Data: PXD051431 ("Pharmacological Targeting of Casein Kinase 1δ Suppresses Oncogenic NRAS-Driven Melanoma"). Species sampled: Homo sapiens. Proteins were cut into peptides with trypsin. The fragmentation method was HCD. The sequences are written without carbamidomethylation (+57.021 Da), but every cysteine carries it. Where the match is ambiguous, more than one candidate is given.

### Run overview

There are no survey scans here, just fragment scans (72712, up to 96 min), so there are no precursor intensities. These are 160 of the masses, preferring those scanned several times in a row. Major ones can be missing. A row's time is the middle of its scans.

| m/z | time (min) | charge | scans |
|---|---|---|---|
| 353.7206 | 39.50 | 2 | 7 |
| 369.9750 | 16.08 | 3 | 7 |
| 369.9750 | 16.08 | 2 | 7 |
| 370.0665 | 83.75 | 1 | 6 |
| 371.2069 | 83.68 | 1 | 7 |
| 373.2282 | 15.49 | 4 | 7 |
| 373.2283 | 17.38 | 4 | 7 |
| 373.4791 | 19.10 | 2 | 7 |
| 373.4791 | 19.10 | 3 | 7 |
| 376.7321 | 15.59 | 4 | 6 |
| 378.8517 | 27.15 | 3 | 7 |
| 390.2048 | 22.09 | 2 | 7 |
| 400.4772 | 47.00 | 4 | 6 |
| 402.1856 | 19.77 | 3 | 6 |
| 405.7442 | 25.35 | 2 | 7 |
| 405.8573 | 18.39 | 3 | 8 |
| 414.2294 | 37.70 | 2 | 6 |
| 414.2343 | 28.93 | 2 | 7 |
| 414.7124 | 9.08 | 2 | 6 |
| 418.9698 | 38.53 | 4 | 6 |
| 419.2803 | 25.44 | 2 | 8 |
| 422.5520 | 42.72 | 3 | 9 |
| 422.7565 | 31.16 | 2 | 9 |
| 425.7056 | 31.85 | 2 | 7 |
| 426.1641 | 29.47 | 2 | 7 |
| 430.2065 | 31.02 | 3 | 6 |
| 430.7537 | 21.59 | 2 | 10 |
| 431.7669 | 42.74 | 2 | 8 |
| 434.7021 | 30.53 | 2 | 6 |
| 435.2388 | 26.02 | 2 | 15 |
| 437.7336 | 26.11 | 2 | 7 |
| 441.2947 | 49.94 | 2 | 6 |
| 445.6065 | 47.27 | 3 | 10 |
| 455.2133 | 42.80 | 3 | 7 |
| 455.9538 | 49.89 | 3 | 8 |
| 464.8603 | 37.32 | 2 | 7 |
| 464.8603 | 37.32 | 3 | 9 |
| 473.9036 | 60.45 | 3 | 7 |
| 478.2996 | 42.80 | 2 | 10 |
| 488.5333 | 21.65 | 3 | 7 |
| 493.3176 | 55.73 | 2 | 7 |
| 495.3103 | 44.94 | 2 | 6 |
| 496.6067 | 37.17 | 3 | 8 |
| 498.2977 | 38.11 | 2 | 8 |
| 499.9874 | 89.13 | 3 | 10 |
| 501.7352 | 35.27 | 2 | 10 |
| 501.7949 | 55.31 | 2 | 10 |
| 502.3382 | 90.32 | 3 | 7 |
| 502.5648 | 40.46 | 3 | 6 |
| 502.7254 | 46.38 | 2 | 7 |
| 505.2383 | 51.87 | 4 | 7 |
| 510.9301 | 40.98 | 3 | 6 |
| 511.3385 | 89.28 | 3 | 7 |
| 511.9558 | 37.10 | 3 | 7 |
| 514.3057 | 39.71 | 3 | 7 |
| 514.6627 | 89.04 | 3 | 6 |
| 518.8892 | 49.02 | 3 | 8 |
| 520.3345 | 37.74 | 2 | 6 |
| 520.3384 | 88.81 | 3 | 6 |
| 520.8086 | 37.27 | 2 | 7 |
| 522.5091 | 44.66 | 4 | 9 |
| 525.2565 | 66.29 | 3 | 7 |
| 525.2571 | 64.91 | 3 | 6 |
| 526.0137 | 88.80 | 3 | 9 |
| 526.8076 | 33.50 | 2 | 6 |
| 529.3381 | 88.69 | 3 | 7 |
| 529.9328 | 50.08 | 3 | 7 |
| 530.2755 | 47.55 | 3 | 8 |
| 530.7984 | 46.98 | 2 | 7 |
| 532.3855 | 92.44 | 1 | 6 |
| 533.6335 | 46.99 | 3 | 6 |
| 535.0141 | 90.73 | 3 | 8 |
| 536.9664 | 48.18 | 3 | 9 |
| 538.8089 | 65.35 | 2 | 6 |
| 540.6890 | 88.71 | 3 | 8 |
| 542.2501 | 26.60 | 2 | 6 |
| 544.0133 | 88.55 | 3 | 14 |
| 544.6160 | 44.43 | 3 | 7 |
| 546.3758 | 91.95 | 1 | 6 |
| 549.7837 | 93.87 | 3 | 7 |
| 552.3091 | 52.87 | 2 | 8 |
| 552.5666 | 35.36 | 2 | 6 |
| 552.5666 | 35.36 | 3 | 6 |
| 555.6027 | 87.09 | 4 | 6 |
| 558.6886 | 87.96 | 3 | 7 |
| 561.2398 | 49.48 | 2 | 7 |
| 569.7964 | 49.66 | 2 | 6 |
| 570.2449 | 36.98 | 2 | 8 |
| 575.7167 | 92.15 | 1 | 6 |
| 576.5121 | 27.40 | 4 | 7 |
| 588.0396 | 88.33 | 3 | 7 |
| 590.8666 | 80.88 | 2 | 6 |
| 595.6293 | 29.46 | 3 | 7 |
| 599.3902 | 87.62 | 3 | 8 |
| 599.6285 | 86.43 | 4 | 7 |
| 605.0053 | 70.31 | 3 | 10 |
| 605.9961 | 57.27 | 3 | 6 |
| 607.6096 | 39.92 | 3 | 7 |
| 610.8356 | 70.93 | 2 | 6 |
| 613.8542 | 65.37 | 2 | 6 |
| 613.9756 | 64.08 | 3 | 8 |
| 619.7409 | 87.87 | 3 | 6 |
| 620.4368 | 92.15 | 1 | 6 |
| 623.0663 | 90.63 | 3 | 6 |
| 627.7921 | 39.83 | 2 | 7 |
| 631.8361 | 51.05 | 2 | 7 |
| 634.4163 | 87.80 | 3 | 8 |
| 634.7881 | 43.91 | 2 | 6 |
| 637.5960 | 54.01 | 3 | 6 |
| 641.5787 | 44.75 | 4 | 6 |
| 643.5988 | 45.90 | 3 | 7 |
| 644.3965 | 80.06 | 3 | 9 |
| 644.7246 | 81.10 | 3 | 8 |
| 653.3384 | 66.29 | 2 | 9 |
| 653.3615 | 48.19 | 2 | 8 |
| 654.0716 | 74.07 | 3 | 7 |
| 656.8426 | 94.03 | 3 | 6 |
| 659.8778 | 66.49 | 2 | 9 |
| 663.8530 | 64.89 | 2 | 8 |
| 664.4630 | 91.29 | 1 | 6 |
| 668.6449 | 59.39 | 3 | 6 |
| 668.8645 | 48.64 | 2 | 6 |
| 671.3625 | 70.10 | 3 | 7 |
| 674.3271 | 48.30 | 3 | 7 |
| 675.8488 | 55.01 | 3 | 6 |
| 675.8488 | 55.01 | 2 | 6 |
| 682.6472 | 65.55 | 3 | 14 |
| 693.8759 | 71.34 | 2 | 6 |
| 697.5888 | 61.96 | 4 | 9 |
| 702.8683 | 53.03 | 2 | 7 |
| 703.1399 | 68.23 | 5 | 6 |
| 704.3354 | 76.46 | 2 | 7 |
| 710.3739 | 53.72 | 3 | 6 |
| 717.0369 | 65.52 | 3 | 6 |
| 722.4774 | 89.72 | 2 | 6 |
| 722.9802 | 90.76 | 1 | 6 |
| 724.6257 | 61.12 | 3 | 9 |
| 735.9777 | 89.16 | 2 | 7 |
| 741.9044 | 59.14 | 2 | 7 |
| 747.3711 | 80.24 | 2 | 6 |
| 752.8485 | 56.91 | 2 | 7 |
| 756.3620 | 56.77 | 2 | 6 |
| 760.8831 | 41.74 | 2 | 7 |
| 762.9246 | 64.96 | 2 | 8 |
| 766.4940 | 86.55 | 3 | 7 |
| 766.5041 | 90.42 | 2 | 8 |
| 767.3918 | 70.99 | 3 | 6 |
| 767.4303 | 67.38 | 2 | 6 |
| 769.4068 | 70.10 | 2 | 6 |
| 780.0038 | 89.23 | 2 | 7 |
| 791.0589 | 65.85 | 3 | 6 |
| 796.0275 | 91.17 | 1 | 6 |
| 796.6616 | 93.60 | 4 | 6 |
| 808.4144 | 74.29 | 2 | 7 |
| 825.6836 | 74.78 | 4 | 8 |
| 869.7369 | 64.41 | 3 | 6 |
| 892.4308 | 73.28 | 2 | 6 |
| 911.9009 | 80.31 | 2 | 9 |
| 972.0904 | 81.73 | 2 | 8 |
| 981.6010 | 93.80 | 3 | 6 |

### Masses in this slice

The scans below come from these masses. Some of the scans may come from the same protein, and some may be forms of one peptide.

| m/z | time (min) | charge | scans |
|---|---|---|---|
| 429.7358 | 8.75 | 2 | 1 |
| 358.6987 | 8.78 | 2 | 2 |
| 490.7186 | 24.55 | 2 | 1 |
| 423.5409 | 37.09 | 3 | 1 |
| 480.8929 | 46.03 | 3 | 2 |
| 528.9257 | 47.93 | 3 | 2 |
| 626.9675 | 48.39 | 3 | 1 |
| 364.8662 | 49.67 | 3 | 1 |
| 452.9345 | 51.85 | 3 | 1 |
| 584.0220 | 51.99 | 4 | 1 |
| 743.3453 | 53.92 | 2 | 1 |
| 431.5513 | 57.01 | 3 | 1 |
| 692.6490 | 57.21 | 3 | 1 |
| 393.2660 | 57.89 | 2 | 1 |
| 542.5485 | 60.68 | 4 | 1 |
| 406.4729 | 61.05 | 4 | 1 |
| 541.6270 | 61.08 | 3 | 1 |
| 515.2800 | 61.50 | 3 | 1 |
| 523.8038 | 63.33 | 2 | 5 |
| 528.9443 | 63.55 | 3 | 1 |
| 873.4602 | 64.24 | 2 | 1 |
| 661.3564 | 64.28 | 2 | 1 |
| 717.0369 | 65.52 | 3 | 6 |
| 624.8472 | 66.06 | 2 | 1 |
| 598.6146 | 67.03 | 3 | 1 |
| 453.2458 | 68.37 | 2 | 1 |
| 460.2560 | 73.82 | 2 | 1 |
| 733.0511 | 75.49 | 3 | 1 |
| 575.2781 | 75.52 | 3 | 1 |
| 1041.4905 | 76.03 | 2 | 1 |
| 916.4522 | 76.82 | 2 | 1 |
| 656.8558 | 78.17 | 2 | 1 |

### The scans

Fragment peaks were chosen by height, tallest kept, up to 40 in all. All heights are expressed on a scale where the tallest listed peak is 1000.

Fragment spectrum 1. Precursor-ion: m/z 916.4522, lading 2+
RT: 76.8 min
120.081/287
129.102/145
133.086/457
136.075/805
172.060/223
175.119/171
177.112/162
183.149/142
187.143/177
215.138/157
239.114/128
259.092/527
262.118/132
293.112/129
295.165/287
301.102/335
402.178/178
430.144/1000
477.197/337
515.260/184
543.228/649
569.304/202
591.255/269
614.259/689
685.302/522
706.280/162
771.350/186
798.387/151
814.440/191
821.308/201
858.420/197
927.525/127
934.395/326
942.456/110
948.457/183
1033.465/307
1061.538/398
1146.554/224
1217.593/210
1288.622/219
Match: THYIVGYNLPSYEYL
P(correct): 85%
Runners-up: anything else, probability 15%
Source protein: Dolichyl-diphosphooligosaccharide--protein glycosyltransferase subunit 1 (RPN1, P04843)
Assigned peaks: 136.075 (imm(Y)), 239.114 (b2), 295.165 (y2), 402.178 (b3), 477.197 (internal PSYE), 515.260 (b4), 771.350 (y6), 948.457 (b8), 1061.538 (b9)

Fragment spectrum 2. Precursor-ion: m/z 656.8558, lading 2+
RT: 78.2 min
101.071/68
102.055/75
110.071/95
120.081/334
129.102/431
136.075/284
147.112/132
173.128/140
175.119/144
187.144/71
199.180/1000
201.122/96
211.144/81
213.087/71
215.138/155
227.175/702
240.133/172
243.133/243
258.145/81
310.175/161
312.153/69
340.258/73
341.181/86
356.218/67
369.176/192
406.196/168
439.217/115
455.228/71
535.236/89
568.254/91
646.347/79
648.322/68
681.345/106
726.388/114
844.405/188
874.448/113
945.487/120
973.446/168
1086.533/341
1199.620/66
Match: LLLEYLEEKY
P(correct): 99%
Runners-up: none
Source protein: Glutathione S-transferase class-mu 26 kDa isozyme (P08515, Schistosoma japonicum)
Assigned peaks: 102.055 (imm(E)), 136.075 (imm(Y)), 199.180 (a2), 215.138 (internal LE-CO), 227.175 (b2), 240.133 (internal EK-H2O), 243.133 (internal LE), 258.145 (internal EK), 310.175 (y2), 340.258 (b3), 356.218 (internal LLE), 406.196 (internal LEY), 439.217 (y3), 535.236 (internal EYLE), 568.254 (y4), 681.345 (y5), 844.405 (y6), 973.446 (y7), 1086.533 (y8), 1199.620 (y9)

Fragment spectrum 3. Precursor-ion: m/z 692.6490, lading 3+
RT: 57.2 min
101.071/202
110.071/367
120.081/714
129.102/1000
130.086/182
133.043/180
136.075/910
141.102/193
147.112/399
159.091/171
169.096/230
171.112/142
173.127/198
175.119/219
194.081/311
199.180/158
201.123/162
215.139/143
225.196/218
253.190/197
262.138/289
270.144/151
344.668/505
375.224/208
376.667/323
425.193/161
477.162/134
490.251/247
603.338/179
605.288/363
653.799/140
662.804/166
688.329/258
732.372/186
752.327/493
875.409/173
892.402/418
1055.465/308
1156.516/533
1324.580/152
Match: FKDDVM[+15.9949]PATYCEIDLDK
P(correct): 99%
Runners-up: none
Source protein: Transmembrane 9 superfamily member 3 (TM9SF3, Q9HD45)
Assigned peaks: 120.081 (imm(F)), 129.102 (y1-H2O), 130.086 (y1-NH3), 133.043 (imm(C(cam))), 136.075 (imm(Y)), 141.102 (internal PA-CO), 147.112 (y1), 169.096 (internal PA), 262.138 (y2), 270.144 (internal PAT), 375.224 (y3), 376.667 (b6++), 425.193 (b7++), 477.162 (internal DDVM[+15.9949]), 490.251 (y4), 603.338 (y5), 605.288 (b5), 653.799 (y11-H2O++), 662.804 (y11++), 688.329 (b6-CH4SO), 732.372 (y6), 752.327 (b6), 892.402 (y7), 1055.465 (y8), 1156.516 (y9)

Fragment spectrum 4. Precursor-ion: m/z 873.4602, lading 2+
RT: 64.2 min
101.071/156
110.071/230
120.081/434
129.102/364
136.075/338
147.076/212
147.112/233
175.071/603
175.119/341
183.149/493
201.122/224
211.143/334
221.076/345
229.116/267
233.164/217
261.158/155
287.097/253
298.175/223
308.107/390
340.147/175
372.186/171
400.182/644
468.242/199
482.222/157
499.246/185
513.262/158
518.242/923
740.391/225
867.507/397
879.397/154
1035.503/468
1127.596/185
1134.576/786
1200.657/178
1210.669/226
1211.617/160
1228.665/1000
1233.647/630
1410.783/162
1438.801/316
Match: IDGNLVVRPYTPISSD
P(correct): 99%
Runners-up: none
Source protein: NADH-cytochrome b5 reductase 3 (CYB5R3, P00387)
Assigned peaks: 136.075 (imm(Y)), 147.076 (internal SS-CO), 175.071 (internal SS), 183.149 (internal PI-CO), 201.122 (a2), 211.143 (internal PI), 221.076 (y2), 229.116 (b2), 287.097 (internal DGN), 298.175 (internal PIS), 308.107 (y3), 372.186 (a4), 400.182 (b4), 513.262 (b5), 518.242 (y5), 867.507 (b8), 879.397 (y8), 1035.503 (y9), 1134.576 (y10), 1210.669 (b11-H2O), 1228.665 (b11), 1233.647 (y11), 1438.801 (b13)

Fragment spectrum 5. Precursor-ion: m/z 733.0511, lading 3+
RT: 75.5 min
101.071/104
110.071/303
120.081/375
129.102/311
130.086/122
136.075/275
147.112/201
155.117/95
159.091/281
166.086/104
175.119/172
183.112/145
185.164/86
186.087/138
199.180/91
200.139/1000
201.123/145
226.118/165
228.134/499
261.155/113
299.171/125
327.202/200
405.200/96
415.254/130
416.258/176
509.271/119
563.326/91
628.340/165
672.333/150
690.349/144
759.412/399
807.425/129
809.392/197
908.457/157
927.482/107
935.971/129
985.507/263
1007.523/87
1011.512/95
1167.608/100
Match: NLVEQHIQDIVVHYTFNK
P(correct): 99%
Runners-up: none
Source protein: Dolichyl-diphosphooligosaccharide--protein glycosyltransferase subunit 1 (RPN1, P04843)
Assigned peaks: 101.071 (imm(Q)), 110.071 (imm(H)), 120.081 (imm(F)), 129.102 (y1-H2O), 130.086 (y1-NH3), 136.075 (imm(Y)), 147.112 (y1), 200.139 (a2), 228.134 (b2), 261.155 (y2), 327.202 (b3), 405.200 (y6++), 509.271 (y4), 672.333 (y5), 807.425 (y13++), 809.392 (y6), 908.457 (y7), 935.971 (y15++), 985.507 (y16++), 1007.523 (y8)

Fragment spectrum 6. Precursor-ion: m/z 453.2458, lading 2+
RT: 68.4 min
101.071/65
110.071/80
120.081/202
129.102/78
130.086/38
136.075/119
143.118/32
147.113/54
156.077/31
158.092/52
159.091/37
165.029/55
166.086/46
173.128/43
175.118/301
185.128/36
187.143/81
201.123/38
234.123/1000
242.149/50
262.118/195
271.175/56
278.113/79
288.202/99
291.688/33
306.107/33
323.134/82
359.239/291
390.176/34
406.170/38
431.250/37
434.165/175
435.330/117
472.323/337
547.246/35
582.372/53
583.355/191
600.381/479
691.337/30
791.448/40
Match: IQAM[+15.9949]SALR
P(correct): 75%
Runners-up: SSMAAVALR, probability 10%; anything else, probability 15%
Source protein: A-kinase anchor protein 17A (AKAP17A, Q02040), if the peptide is right
Assigned peaks for the leading candidate: 101.071 (imm(Q)), 158.092 (y1-NH3), 175.118 (y1), 242.149 (b2), 271.175 (y2-NH3), 288.202 (y2), 359.239 (y3)

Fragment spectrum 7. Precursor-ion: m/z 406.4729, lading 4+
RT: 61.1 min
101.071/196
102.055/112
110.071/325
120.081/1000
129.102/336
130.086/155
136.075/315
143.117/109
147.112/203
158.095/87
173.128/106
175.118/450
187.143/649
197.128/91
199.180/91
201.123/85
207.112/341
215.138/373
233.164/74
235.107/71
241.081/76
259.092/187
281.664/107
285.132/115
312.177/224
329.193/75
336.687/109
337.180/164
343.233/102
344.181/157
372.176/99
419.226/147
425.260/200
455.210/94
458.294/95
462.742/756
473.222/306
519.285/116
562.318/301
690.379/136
Match: TIEEIISFQHLHR
P(correct): 99%
Runners-up: none
Source protein: Volume-regulated anion channel subunit LRRC8A (LRRC8A, Q8IWT6)
Assigned peaks: 101.071 (imm(Q)), 102.055 (imm(E)), 110.071 (imm(H)), 120.081 (imm(F)), 173.128 (internal IS-CO), 175.118 (y1), 187.143 (a2), 197.128 (b2-H2O), 201.123 (internal IS), 207.112 (internal SF-CO), 215.138 (b2), 235.107 (internal SF), 241.081 (internal EE-H2O), 259.092 (internal EE), 281.664 (y4++), 312.177 (y2), 337.180 (y5-NH3++), 344.181 (b3), 372.176 (internal IEE), 419.226 (y6++), 425.260 (y3), 455.210 (b4-H2O), 462.742 (y7++), 473.222 (b4), 519.285 (y8++), 562.318 (y4), 690.379 (y5)

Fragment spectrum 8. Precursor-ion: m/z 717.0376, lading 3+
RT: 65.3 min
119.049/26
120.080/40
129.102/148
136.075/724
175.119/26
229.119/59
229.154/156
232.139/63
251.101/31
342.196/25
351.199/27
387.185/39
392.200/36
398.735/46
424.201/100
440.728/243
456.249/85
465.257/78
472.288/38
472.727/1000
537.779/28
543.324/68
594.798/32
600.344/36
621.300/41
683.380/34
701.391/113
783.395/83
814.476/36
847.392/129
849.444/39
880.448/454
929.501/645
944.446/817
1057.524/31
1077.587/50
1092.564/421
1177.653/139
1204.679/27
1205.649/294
Match: TFEQLHSTIGHQALEDILP
P(correct): 60%
Runners-up: anything else, probability 40%
Source protein: Stalled ribosome sensor GCN1 (GCN1, Q92616), if the peptide is right
Assigned peaks: 120.080 (imm(F)), 229.119 (internal DI), 229.154 (y2), 472.727 (b8++), 537.779 (y10-H2O++), 944.446 (b8), 1057.524 (b9), 1092.564 (y10), 1205.649 (y11)

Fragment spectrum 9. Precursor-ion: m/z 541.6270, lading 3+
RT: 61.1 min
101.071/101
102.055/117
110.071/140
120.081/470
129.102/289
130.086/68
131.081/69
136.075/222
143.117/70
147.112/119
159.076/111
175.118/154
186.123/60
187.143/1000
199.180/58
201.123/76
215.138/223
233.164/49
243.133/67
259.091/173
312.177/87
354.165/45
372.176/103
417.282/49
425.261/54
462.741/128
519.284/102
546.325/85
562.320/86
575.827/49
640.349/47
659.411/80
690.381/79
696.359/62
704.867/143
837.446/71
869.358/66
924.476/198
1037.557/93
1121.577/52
Same neutral mass as scan 7, in a different charge state and at about the same time. The peaks in common include that scan's b2, y1, y2, y3, y4, y5, y7++ and y8++.
Match: TIEEIISFQHLHR
P(correct): 99%
Runners-up: none
Source protein: Volume-regulated anion channel subunit LRRC8A (LRRC8A, Q8IWT6)
Assigned peaks: 101.071 (imm(Q)), 102.055 (imm(E)), 110.071 (imm(H)), 120.081 (imm(F)), 175.118 (y1), 187.143 (a2), 201.123 (internal IS), 215.138 (b2), 243.133 (internal IE), 259.091 (internal EE), 312.177 (y2), 354.165 (internal IEE-H2O), 372.176 (internal IEE), 425.261 (y3), 462.741 (y7++), 519.284 (y8++), 562.320 (y4), 575.827 (y9++), 640.349 (y10++), 690.381 (y5), 696.359 (y11-NH3++), 704.867 (y11++), 837.446 (y6), 924.476 (y7), 1037.557 (y8)

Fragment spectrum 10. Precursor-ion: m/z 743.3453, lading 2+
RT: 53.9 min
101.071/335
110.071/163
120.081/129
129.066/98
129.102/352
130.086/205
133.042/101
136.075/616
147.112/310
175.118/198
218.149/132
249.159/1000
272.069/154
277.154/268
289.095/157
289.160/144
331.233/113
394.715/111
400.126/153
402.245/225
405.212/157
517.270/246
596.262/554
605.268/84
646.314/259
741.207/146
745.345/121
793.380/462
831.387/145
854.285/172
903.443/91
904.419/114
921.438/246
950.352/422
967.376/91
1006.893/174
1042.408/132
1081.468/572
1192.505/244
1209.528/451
Match: YIQCQFEDLNR
P(correct): 99%
Runners-up: none
Source protein: Guanine nucleotide-binding protein G(i) subunit alpha-3 (GNAI3, P08754)
Assigned peaks: 101.071 (imm(Q)), 120.081 (imm(F)), 133.042 (imm(C(cam))), 136.075 (imm(Y)), 175.118 (y1), 249.159 (a2), 277.154 (b2), 289.095 (internal QC), 289.160 (y2), 402.245 (y3), 405.212 (b3), 517.270 (y4), 596.262 (y9-H2O++), 605.268 (y9++), 646.314 (y5), 793.380 (y6), 904.419 (y7-NH3), 921.438 (y7), 1081.468 (y8), 1192.505 (y9-NH3), 1209.528 (y9)

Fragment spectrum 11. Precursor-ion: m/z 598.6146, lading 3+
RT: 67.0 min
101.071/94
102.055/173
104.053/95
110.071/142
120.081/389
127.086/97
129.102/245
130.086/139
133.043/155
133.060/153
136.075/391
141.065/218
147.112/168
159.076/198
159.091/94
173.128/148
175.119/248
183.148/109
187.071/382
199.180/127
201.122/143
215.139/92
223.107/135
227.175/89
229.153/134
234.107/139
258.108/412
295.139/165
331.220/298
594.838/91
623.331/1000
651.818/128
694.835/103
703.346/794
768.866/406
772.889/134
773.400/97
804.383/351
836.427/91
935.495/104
Match: ADAMCPILEFEADRR
P(correct): 90%
Runners-up: none
Source protein: V-type proton ATPase subunit d 1 (ATP6V0D1, P61421)
Assigned peaks: 102.055 (imm(E)), 104.053 (imm(M)), 120.081 (imm(F)), 133.043 (imm(C(cam))), 159.076 (a2), 175.119 (y1), 187.071 (b2), 199.180 (internal IL-CO), 227.175 (internal IL), 258.108 (b3), 331.220 (y2), 623.331 (y10++), 694.835 (y11-NH3++), 703.346 (y11++), 768.866 (y12++), 804.383 (y13++)

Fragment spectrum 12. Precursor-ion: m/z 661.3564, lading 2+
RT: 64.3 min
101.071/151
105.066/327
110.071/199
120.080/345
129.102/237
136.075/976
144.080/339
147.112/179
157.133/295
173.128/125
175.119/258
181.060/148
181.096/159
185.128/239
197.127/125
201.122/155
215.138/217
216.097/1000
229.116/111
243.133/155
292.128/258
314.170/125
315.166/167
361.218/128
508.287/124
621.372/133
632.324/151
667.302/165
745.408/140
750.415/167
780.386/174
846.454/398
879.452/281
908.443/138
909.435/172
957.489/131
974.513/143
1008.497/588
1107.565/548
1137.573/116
Match: ALYQTIEENIK
P(correct): 99%
Runners-up: none
Source protein: Integral membrane protein 2B (ITM2B, Q9Y287)
Assigned peaks: 101.071 (imm(Q)), 129.102 (y1-H2O), 136.075 (imm(Y)), 147.112 (y1), 157.133 (a2), 185.128 (b2), 632.324 (y5), 745.408 (y6), 846.454 (y7), 957.489 (y8-NH3), 974.513 (y8), 1137.573 (y9)

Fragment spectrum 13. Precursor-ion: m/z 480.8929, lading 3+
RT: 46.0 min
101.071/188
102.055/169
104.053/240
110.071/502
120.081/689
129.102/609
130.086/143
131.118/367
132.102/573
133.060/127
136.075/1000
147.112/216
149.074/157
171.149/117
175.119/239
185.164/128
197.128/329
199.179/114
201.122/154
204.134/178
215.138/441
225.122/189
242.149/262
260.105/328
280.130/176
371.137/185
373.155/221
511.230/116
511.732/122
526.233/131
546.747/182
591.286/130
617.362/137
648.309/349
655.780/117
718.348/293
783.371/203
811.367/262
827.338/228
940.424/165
Match: LQMQIGSHEHFN
P(correct): 80%
Runners-up: anything else, probability 20%
Source protein: Unconventional myosin-Ie (MYO1E, Q12965), if the peptide is right
Assigned peaks: 101.071 (imm(Q)), 102.055 (imm(E)), 104.053 (imm(M)), 110.071 (imm(H)), 120.081 (imm(F)), 133.060 (y1), 225.122 (b2-NH3), 242.149 (b2), 280.130 (y2), 526.233 (y9-NH3++), 655.780 (y11-NH3++), 827.338 (y7), 940.424 (y8)

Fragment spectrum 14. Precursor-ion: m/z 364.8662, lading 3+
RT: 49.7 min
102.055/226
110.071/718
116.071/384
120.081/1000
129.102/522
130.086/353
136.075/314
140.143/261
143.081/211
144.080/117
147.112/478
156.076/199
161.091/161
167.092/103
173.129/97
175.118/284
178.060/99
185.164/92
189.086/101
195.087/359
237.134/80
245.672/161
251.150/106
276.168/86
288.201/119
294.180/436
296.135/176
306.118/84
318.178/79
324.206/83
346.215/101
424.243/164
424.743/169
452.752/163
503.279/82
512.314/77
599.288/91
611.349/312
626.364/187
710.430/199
Match: STGHVGFIFK
P(correct): 99%
Runners-up: none
Source protein: Syntenin-1 (SDCBP, O00560)
Assigned peaks: 110.071 (imm(H)), 120.081 (imm(F)), 129.102 (y1-H2O), 130.086 (y1-NH3), 147.112 (y1), 161.091 (a2), 167.092 (internal GH-CO), 189.086 (b2), 195.087 (internal GH), 237.134 (internal HV), 276.168 (y2-H2O), 294.180 (y2), 296.135 (internal TGH), 318.178 (internal GFI), 424.243 (y7++), 424.743 (y7++ iso1), 452.752 (y8++), 503.279 (y9++), 611.349 (y5), 710.430 (y6)

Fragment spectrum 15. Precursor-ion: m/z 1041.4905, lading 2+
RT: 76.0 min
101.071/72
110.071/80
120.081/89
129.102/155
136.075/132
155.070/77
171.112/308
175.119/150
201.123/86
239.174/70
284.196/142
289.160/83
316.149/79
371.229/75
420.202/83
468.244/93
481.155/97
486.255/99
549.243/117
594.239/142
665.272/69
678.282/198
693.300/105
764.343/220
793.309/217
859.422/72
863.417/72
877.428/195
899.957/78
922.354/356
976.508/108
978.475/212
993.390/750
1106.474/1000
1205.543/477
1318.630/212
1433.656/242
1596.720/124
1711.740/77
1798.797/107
Match: VALSDYDLVLAEDEEMNR
P(correct): 99%
Runners-up: none
Source protein: Guanine nucleotide-binding protein G(i) subunit alpha-3 (GNAI3, P08754) (or a close relative)
Assigned peaks: 136.075 (imm(Y)), 171.112 (b2), 175.119 (y1), 201.123 (internal LS), 284.196 (b3), 289.160 (y2), 316.149 (internal LSD), 371.229 (b4), 420.202 (y3), 468.244 (b5-H2O), 481.155 (internal SDYD), 486.255 (b5), 549.243 (y4), 678.282 (y5), 764.343 (b7), 793.309 (y6), 859.422 (b8-H2O), 877.428 (b8), 922.354 (y7), 993.390 (y8), 1106.474 (y9), 1205.543 (y10), 1318.630 (y11), 1433.656 (y12), 1596.720 (y13), 1711.740 (y14)

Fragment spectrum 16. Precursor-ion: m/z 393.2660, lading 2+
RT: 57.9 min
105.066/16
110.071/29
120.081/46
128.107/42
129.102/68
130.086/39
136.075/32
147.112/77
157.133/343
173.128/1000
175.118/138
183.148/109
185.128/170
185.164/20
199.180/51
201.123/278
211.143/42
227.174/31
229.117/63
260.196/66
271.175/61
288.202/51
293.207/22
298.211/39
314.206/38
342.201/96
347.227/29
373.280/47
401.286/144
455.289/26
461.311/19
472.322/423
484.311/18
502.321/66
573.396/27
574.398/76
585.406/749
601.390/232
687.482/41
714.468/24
Match: SIIAIIR
P(correct): 95%
Runners-up: none
Source protein: Guanine nucleotide-binding protein G(i) subunit alpha-3 (GNAI3, P08754) (or a close relative)
Assigned peaks: 157.133 (internal IA-CO), 173.128 (a2), 175.118 (y1), 185.128 (internal IA), 199.180 (internal II-CO), 201.123 (b2), 227.174 (internal II), 271.175 (y2-NH3), 288.202 (y2), 293.207 (y5++), 298.211 (internal IIA), 314.206 (b3), 401.286 (y3), 472.322 (y4), 585.406 (y5)

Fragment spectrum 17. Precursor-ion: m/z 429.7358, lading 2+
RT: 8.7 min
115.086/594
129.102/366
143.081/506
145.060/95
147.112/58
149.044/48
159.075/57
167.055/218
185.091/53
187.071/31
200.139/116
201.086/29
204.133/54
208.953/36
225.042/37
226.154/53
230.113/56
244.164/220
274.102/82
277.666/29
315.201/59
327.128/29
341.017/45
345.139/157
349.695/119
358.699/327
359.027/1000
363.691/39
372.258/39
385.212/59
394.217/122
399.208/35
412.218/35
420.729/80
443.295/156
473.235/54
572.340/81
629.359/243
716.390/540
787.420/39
Match: AASGEAKPK
P(correct): 99%
Runners-up: none
Source protein: Histone H1.2 (H1-2, P16403) (or a close relative)
Assigned peaks: 115.086 (a2), 129.102 (y1-H2O), 143.081 (b2), 145.060 (internal SG), 147.112 (y1), 159.075 (internal AS), 187.071 (internal GE), 200.139 (internal AK), 201.086 (internal EA), 226.154 (y2-H2O), 230.113 (b3), 244.164 (y2), 274.102 (internal SGE), 277.666 (y5-H2O++), 345.139 (internal ASGE), 349.695 (y7-H2O++), 358.699 (y7++), 372.258 (y3), 385.212 (y8-H2O++), 394.217 (y8++), 420.729 (p-H2O++), 443.295 (y4), 572.340 (y5), 629.359 (y6), 716.390 (y7), 787.420 (y8)

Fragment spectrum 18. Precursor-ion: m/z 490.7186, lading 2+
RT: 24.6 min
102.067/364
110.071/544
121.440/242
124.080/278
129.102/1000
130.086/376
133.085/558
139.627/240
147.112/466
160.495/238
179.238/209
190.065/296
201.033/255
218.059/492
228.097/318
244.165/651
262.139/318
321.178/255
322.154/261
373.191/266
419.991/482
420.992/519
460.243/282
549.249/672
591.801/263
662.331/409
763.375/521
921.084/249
Match: GCTLSAEDK
P(correct): 99%
Runners-up: none
Source protein: Guanine nucleotide-binding protein G(i) subunit alpha-3 (GNAI3, P08754) (or a close relative)
Assigned peaks: 129.102 (y1-H2O), 130.086 (y1-NH3), 147.112 (y1), 190.065 (a2), 218.059 (b2), 262.139 (y2), 373.191 (y7-H2O++), 549.249 (y5), 662.331 (y6), 763.375 (y7)

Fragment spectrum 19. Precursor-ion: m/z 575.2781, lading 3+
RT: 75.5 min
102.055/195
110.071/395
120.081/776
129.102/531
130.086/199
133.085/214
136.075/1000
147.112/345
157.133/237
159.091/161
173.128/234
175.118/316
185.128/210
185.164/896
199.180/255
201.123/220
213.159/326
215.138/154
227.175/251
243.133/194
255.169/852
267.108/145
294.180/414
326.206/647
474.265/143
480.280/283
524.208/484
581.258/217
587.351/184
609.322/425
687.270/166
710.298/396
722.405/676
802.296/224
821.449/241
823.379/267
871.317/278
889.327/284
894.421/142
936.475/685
Match: HEQEYDSLLESVFK
P(correct): 99%
Runners-up: none
Source protein: Unconventional myosin-Ie (MYO1E, Q12965)
Assigned peaks: 102.055 (imm(E)), 110.071 (imm(H)), 120.081 (imm(F)), 129.102 (y1-H2O), 130.086 (y1-NH3), 136.075 (imm(Y)), 147.112 (y1), 173.128 (internal SL-CO), 199.180 (internal LL-CO), 201.123 (internal SL), 215.138 (internal LE-CO), 227.175 (internal LL), 243.133 (internal LE), 267.108 (b2), 294.180 (y2), 480.280 (y4), 524.208 (b4), 609.322 (y5), 687.270 (b5), 722.405 (y6), 802.296 (b6), 871.317 (b7-H2O), 889.327 (b7)

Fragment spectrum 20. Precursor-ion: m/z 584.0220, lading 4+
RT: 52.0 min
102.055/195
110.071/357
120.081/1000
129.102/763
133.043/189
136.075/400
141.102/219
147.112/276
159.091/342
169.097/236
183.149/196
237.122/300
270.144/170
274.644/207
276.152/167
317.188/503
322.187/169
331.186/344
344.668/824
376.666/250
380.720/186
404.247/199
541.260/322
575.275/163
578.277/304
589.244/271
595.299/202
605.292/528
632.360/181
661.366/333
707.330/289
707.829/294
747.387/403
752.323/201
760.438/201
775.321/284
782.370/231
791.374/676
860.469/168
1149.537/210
Compared with scan 3, the neutral mass is about 257.13 Da heavier. Shared peaks include that scan's b5, b6, b6++ and y1. Moved by the same mass, divided by the ion's charge: scan 3's y3 to 632.360 (y5 here), y4 to 747.387 (y6 here), y5 to 860.469 (y7 here), y7 to 1149.537 (y9 here), y11++ to 791.374 (y13++ here).
Match: FKDDVM[+15.9949]PATYCEIDLDKEK
P(correct): 99%
Runners-up: none
Source protein: Transmembrane 9 superfamily member 3 (TM9SF3, Q9HD45)
Assigned peaks: 102.055 (imm(E)), 120.081 (imm(F)), 129.102 (y1-H2O), 133.043 (imm(C(cam))), 136.075 (imm(Y)), 141.102 (internal PA-CO), 147.112 (y1), 169.097 (internal PA), 270.144 (internal PAT), 276.152 (y2), 376.666 (b6++), 404.247 (y3), 575.275 (y9++), 605.292 (b5), 632.360 (y5), 707.330 (y11++), 707.829 (y11++ iso1), 747.387 (y6), 752.323 (b6), 782.370 (y13-H2O++), 791.374 (y13++), 860.469 (y7), 1149.537 (y9)

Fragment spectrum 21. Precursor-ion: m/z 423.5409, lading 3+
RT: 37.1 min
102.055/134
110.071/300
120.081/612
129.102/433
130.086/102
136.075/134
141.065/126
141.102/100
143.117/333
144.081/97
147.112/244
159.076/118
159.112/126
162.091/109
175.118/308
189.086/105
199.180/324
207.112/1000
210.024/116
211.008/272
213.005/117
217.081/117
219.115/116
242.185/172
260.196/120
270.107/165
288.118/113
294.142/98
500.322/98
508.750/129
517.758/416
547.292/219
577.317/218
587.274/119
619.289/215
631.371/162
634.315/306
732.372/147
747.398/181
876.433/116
Match: SFGTELSKEDR
P(correct): 99%
Runners-up: none
Source protein: V-type proton ATPase subunit d 1 (ATP6V0D1, P61421) (or a close relative)
Assigned peaks: 102.055 (imm(E)), 120.081 (imm(F)), 175.118 (y1), 207.112 (a2), 270.107 (internal GTE-H2O), 288.118 (internal GTE), 508.750 (y9-H2O++), 517.758 (y9++), 634.315 (y5), 747.398 (y6), 876.433 (y7)

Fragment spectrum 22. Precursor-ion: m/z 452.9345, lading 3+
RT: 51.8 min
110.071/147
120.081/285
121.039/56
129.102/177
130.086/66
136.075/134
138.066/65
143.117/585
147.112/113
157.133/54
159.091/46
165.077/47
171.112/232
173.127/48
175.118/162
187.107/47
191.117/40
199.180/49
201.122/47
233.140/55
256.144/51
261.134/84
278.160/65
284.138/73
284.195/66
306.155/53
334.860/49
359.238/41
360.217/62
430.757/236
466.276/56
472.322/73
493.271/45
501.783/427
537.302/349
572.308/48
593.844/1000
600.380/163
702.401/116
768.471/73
Match: AVLAPWPRPPPR
P(correct): 99%
Runners-up: none
Source protein: RNA-binding protein with serine-rich domain 1 (RNPS1, Q15287)
Assigned peaks: 143.117 (a2), 159.091 (imm(W)), 171.112 (b2), 175.118 (y1), 256.144 (internal PW-CO), 284.138 (internal PW), 284.195 (b3), 360.217 (y6++), 466.276 (y4), 493.271 (y8-NH3++), 501.783 (y8++), 537.302 (y9++), 593.844 (y10++), 702.401 (y6-NH3)

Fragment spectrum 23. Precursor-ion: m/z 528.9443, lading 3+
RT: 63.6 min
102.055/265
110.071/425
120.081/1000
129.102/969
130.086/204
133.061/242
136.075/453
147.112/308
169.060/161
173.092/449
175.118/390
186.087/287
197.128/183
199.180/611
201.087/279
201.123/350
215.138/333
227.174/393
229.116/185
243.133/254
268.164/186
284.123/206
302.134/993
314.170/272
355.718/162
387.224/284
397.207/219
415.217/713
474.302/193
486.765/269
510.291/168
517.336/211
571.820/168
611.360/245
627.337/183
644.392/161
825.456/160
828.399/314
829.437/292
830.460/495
Match: ANEQGLFDVHSVLR
P(correct): 99%
Runners-up: none
Source protein: CD276 antigen (CD276, Q5ZPR3)
Assigned peaks: 102.055 (imm(E)), 110.071 (imm(H)), 120.081 (imm(F)), 169.060 (b2-NH3), 175.118 (y1), 186.087 (b2), 355.718 (y6++), 474.302 (y4), 486.765 (y8++), 571.820 (y10++), 611.360 (y5), 627.337 (y11-NH3++), 825.456 (y7)

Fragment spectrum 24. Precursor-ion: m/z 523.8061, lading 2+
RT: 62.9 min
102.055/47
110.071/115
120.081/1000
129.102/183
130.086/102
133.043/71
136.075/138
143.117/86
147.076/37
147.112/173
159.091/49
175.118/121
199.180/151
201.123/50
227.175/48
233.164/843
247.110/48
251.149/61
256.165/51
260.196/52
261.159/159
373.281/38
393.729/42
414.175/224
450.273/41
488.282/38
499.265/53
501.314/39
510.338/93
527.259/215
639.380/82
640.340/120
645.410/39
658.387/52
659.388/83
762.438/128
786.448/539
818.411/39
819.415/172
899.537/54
Match: FIFEHIIK
P(correct): 99%
Runners-up: none
Source protein: Syntenin-1 (SDCBP, O00560)
Assigned peaks: 102.055 (imm(E)), 110.071 (imm(H)), 120.081 (imm(F)), 129.102 (y1-H2O), 130.086 (y1-NH3), 147.112 (y1), 199.180 (internal II-CO), 227.175 (internal II), 233.164 (a2), 251.149 (internal HI), 260.196 (y2), 261.159 (b2), 373.281 (y3), 393.729 (y6++), 414.175 (internal FEH), 450.273 (y7++), 510.338 (y4), 527.259 (internal IFEH), 639.380 (y5), 786.448 (y6), 899.537 (y7)

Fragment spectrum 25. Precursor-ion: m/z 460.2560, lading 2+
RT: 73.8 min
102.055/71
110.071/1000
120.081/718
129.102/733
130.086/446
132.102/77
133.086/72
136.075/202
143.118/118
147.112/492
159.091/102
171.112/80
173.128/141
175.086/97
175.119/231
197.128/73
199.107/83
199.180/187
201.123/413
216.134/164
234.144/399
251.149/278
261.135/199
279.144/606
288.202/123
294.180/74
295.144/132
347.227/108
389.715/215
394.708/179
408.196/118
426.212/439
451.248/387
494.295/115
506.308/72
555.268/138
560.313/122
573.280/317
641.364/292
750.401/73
Match: [+27.9949]-IHFFLSK
P(correct): 90%
Runners-up: none
Source protein: Protein DEK (DEK, P35659)
Assigned peaks: 110.071 (imm(H)), 120.081 (imm(F)), 129.102 (y1-H2O), 130.086 (y1-NH3), 147.112 (y1), 173.128 (internal LS-CO), 201.123 (internal LS), 216.134 (y2-H2O), 234.144 (y2), 251.149 (a2), 261.135 (b2-H2O), 279.144 (b2), 295.144 (internal FF), 347.227 (y3), 389.715 (y6++), 426.212 (b3), 451.248 (p-H2O++), 494.295 (y4), 555.268 (b4-H2O), 573.280 (b4), 641.364 (y5)

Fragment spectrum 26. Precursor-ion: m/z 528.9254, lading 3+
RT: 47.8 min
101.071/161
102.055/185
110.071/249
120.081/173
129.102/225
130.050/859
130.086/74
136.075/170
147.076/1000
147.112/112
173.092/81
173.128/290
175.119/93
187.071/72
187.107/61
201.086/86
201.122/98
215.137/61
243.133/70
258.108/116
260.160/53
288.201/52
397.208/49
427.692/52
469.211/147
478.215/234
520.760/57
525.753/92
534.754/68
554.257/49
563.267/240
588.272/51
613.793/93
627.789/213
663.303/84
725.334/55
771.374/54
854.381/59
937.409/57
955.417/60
Match: SISHYHETLGEALQ
P(correct): 99%
Runners-up: none
Source protein: Transmembrane 9 superfamily member 3 (TM9SF3, Q9HD45)
Assigned peaks: 101.071 (imm(Q)), 102.055 (imm(E)), 110.071 (imm(H)), 130.050 (y1-NH3), 136.075 (imm(Y)), 147.076 (y1), 173.092 (internal EA-CO), 173.128 (a2), 187.071 (internal GE), 201.086 (internal EA), 201.122 (b2), 215.137 (internal TL), 243.133 (y2-NH3), 258.108 (internal GEA), 260.160 (y2), 427.692 (b7++), 469.211 (b8-H2O++), 478.215 (b8++), 525.753 (b9-H2O++), 534.754 (b9++), 554.257 (b10-H2O++), 563.267 (b10++), 588.272 (b5), 627.789 (b11++), 663.303 (b12++), 725.334 (b6), 854.381 (b7), 937.409 (b8-H2O), 955.417 (b8)

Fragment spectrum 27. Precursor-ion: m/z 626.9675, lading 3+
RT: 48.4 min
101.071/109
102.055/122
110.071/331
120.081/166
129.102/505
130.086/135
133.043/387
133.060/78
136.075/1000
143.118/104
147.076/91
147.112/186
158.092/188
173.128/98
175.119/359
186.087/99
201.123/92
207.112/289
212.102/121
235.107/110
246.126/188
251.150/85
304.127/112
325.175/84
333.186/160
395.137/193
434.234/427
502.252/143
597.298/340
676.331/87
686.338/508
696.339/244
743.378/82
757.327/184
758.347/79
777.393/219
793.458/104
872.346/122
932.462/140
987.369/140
Match: YACLPNLDHVGHPTER
P(correct): 90%
Runners-up: none
Source protein: NADH-cytochrome b5 reductase 3 (CYB5R3, P00387)
Assigned peaks: 102.055 (imm(E)), 110.071 (imm(H)), 133.043 (imm(C(cam))), 136.075 (imm(Y)), 158.092 (y1-NH3), 175.119 (y1), 207.112 (a2), 212.102 (internal PN), 235.107 (b2), 395.137 (b3), 502.252 (y4), 686.338 (y12++), 696.339 (y6), 777.393 (y7-H2O), 932.462 (y8)

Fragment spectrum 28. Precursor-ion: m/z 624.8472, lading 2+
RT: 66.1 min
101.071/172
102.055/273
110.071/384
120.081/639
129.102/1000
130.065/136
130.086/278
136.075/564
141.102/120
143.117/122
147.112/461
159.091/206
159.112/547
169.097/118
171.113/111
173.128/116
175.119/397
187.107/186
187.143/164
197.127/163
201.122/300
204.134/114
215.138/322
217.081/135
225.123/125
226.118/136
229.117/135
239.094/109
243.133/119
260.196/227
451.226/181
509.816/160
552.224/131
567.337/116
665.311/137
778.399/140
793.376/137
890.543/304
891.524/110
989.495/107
Match: DDKGFVDLVIK
P(correct): 99%
Runners-up: none
Source protein: NADH-cytochrome b5 reductase 3 (CYB5R3, P00387)
Assigned peaks: 120.081 (imm(F)), 129.102 (y1-H2O), 130.086 (y1-NH3), 147.112 (y1), 260.196 (y2), 509.816 (y9++), 567.337 (y10++), 890.543 (y8), 989.495 (b9)

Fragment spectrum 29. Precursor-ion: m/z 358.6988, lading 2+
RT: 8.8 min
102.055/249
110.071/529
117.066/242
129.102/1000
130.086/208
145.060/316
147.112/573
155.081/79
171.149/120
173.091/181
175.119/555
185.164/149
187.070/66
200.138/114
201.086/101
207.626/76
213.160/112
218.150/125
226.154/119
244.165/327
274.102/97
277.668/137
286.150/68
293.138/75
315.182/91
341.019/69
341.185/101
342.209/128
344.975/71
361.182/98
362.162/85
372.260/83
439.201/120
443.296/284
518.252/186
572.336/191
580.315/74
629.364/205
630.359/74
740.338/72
Compared with scan 17, this peptide measures about 142.07 Da lighter. Shared peaks include scan 17's y1, y2, y3, y4, y5 and y6.
Match: SGEAKPK
P(correct): 99%
Runners-up: none
Source protein: Histone H1.2 (H1-2, P16403) (or a close relative)
Assigned peaks: 102.055 (imm(E)), 117.066 (a2), 129.102 (y1-H2O), 130.086 (y1-NH3), 145.060 (b2), 147.112 (y1), 226.154 (y2-H2O), 244.165 (y2), 274.102 (b3), 277.668 (y5-H2O++), 315.182 (y6++), 372.260 (y3), 443.296 (y4), 572.336 (y5), 629.364 (y6)

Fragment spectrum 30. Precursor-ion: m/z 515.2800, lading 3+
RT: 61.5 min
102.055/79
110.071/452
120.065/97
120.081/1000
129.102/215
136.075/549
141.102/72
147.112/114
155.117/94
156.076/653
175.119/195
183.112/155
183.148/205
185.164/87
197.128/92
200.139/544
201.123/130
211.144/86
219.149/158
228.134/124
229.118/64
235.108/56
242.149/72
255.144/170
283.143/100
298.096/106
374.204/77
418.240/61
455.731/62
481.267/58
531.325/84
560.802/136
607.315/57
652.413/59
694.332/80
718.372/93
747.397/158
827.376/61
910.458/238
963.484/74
Match: NLVEQHIQDIVVH
P(correct): 40%
Runners-up: anything else, probability 60%
Source protein: Dolichyl-diphosphooligosaccharide--protein glycosyltransferase subunit 1 (RPN1, P04843), if the peptide is right
Assigned peaks: 102.055 (imm(E)), 110.071 (imm(H)), 156.076 (y1), 200.139 (a2), 228.134 (b2), 255.144 (y2)

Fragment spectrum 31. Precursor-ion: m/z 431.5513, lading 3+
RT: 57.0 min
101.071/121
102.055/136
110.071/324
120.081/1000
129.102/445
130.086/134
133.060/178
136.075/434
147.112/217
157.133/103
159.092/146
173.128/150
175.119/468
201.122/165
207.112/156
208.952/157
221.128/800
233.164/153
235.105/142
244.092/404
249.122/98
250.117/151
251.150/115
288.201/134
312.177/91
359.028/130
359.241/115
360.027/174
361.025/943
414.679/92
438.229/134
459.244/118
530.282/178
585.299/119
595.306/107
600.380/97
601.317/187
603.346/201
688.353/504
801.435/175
Match: TFDQISAAFHR
P(correct): 99%
Runners-up: none
Source protein: Solute carrier family 2, facilitated glucose transporter member 4 (SLC2A4, P14672)
Assigned peaks: 101.071 (imm(Q)), 110.071 (imm(H)), 120.081 (imm(F)), 173.128 (internal IS-CO), 175.119 (y1), 201.122 (internal IS), 221.128 (a2), 244.092 (internal DQ), 249.122 (b2), 312.177 (y2), 459.244 (y3), 530.282 (y4), 601.317 (y5), 688.353 (y6), 801.435 (y7)

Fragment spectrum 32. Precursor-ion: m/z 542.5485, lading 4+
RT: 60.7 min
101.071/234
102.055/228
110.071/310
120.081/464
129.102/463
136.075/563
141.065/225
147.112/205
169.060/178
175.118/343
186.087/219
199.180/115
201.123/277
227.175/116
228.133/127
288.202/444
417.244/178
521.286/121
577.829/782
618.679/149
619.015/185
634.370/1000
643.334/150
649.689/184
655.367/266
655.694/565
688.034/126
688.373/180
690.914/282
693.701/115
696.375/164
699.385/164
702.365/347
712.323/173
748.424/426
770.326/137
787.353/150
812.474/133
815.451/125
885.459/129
Match: ANQTEKDILLRPELEELR
P(correct): 99%
Runners-up: none
Source protein: NADH-cytochrome b5 reductase 3 (CYB5R3, P00387)
Assigned peaks: 101.071 (imm(Q)), 102.055 (imm(E)), 169.060 (b2-NH3), 175.118 (y1), 186.087 (b2), 199.180 (internal IL-CO), 227.175 (internal IL), 288.202 (y2), 417.244 (y3), 521.286 (y8++), 577.829 (y9++), 618.679 (y15+++), 619.015 (y15+++ iso1), 634.370 (y10++), 690.914 (y11++), 699.385 (y17+++), 748.424 (y12++), 770.326 (b7-NH3), 787.353 (b7), 812.474 (y13++), 885.459 (y7)

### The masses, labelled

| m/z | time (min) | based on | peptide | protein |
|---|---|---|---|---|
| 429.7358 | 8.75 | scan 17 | AASGEAKPK | H1-2 (or a close relative) |
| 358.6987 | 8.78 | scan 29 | SGEAKPK | H1-2 (or a close relative) |
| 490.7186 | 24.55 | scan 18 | GCTLSAEDK | GNAI3 (or a close relative) |
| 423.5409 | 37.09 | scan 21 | SFGTELSKEDR | ATP6V0D1 (or a close relative) |
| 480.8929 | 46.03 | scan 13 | LQMQIGSHEHFN (uncertain) | MYO1E, if the peptide is right |
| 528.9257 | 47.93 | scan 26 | SISHYHETLGEALQ | TM9SF3 |
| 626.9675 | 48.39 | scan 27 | YACLPNLDHVGHPTER | CYB5R3 |
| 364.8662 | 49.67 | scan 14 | STGHVGFIFK | SDCBP |
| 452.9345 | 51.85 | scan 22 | AVLAPWPRPPPR | RNPS1 |
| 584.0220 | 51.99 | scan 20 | FKDDVM[+15.9949]PATYCEIDLDKEK | TM9SF3 |
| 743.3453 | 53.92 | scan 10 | YIQCQFEDLNR | GNAI3 |
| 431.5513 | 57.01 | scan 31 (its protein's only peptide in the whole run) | TFDQISAAFHR | SLC2A4 (rests on one peptide) |
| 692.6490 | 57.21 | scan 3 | FKDDVM[+15.9949]PATYCEIDLDK | TM9SF3 |
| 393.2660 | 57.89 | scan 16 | SIIAIIR | GNAI3 (or a close relative) |
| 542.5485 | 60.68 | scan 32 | ANQTEKDILLRPELEELR | CYB5R3 |
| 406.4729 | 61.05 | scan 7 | TIEEIISFQHLHR | LRRC8A |
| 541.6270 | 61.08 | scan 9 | TIEEIISFQHLHR | LRRC8A |
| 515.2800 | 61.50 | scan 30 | NLVEQHIQDIVVH (only a guess) | RPN1, if the peptide is right |
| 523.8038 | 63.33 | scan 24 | FIFEHIIK | SDCBP |
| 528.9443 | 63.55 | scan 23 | ANEQGLFDVHSVLR | CD276 |
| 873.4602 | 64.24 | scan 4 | IDGNLVVRPYTPISSD | CYB5R3 |
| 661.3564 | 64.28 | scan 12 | ALYQTIEENIK | ITM2B |
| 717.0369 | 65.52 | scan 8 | TFEQLHSTIGHQALEDILP (uncertain) | GCN1, if the peptide is right |
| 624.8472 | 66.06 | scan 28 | DDKGFVDLVIK | CYB5R3 |
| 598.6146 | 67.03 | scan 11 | ADAMCPILEFEADRR | ATP6V0D1 |
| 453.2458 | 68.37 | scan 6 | IQAM[+15.9949]SALR (uncertain) | AKAP17A, if the peptide is right |
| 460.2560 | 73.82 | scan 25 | [+27.9949]-IHFFLSK | DEK |
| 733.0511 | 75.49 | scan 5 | NLVEQHIQDIVVHYTFNK | RPN1 |
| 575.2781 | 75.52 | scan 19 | HEQEYDSLLESVFK | MYO1E |
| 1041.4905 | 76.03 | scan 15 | VALSDYDLVLAEDEEMNR | GNAI3 (or a close relative) |
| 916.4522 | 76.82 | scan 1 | THYIVGYNLPSYEYL | RPN1 |
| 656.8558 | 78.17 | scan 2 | LLLEYLEEKY | Glutathione S-transferase class-mu 26 kDa isozyme (P08515) |

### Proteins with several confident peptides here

- Scans 1 and 5: 2 peptides of Dolichyl-diphosphooligosaccharide--protein glycosyltransferase subunit 1 (RPN1, P04843). These scans cover residues 328-342 and 415-432 of its 607 residues. Scan 30 may belong here too.
- Scans 3, 20 and 26: 3 peptides of Transmembrane 9 superfamily member 3 (TM9SF3, Q9HD45). These scans cover residues 72-85 and 98-116 of its 589 residues.
- Scans 4, 27, 28 and 32: 4 peptides of NADH-cytochrome b5 reductase 3 (CYB5R3, P00387). These scans cover residues 85-111, 209-226 and 282-297 of its 301 residues.
- Scans 10, 15, 16 and 18: 4 peptides of Guanine nucleotide-binding protein G(i) subunit alpha-3 (GNAI3, P08754). These scans cover residues 2-10, 80-86, 225-242 and 302-312 of its 354 residues. 3 of the peptides could also come from a close relative.
- Scans 11 and 21: 2 peptides of V-type proton ATPase subunit d 1 (ATP6V0D1, P61421). These scans cover residues 205-219 and 227-237 of its 351 residues. 1 of the peptides could also come from a close relative.
- Scans 14 and 24: 2 peptides of Syntenin-1 (SDCBP, O00560). These scans cover residues 205-214 and 273-280 of its 298 residues.
- Scans 17 and 29: 2 peptides of Histone H1.2 (H1-2, P16403). These scans cover residues 111-119 of its 213 residues. Each could also come from a close relative.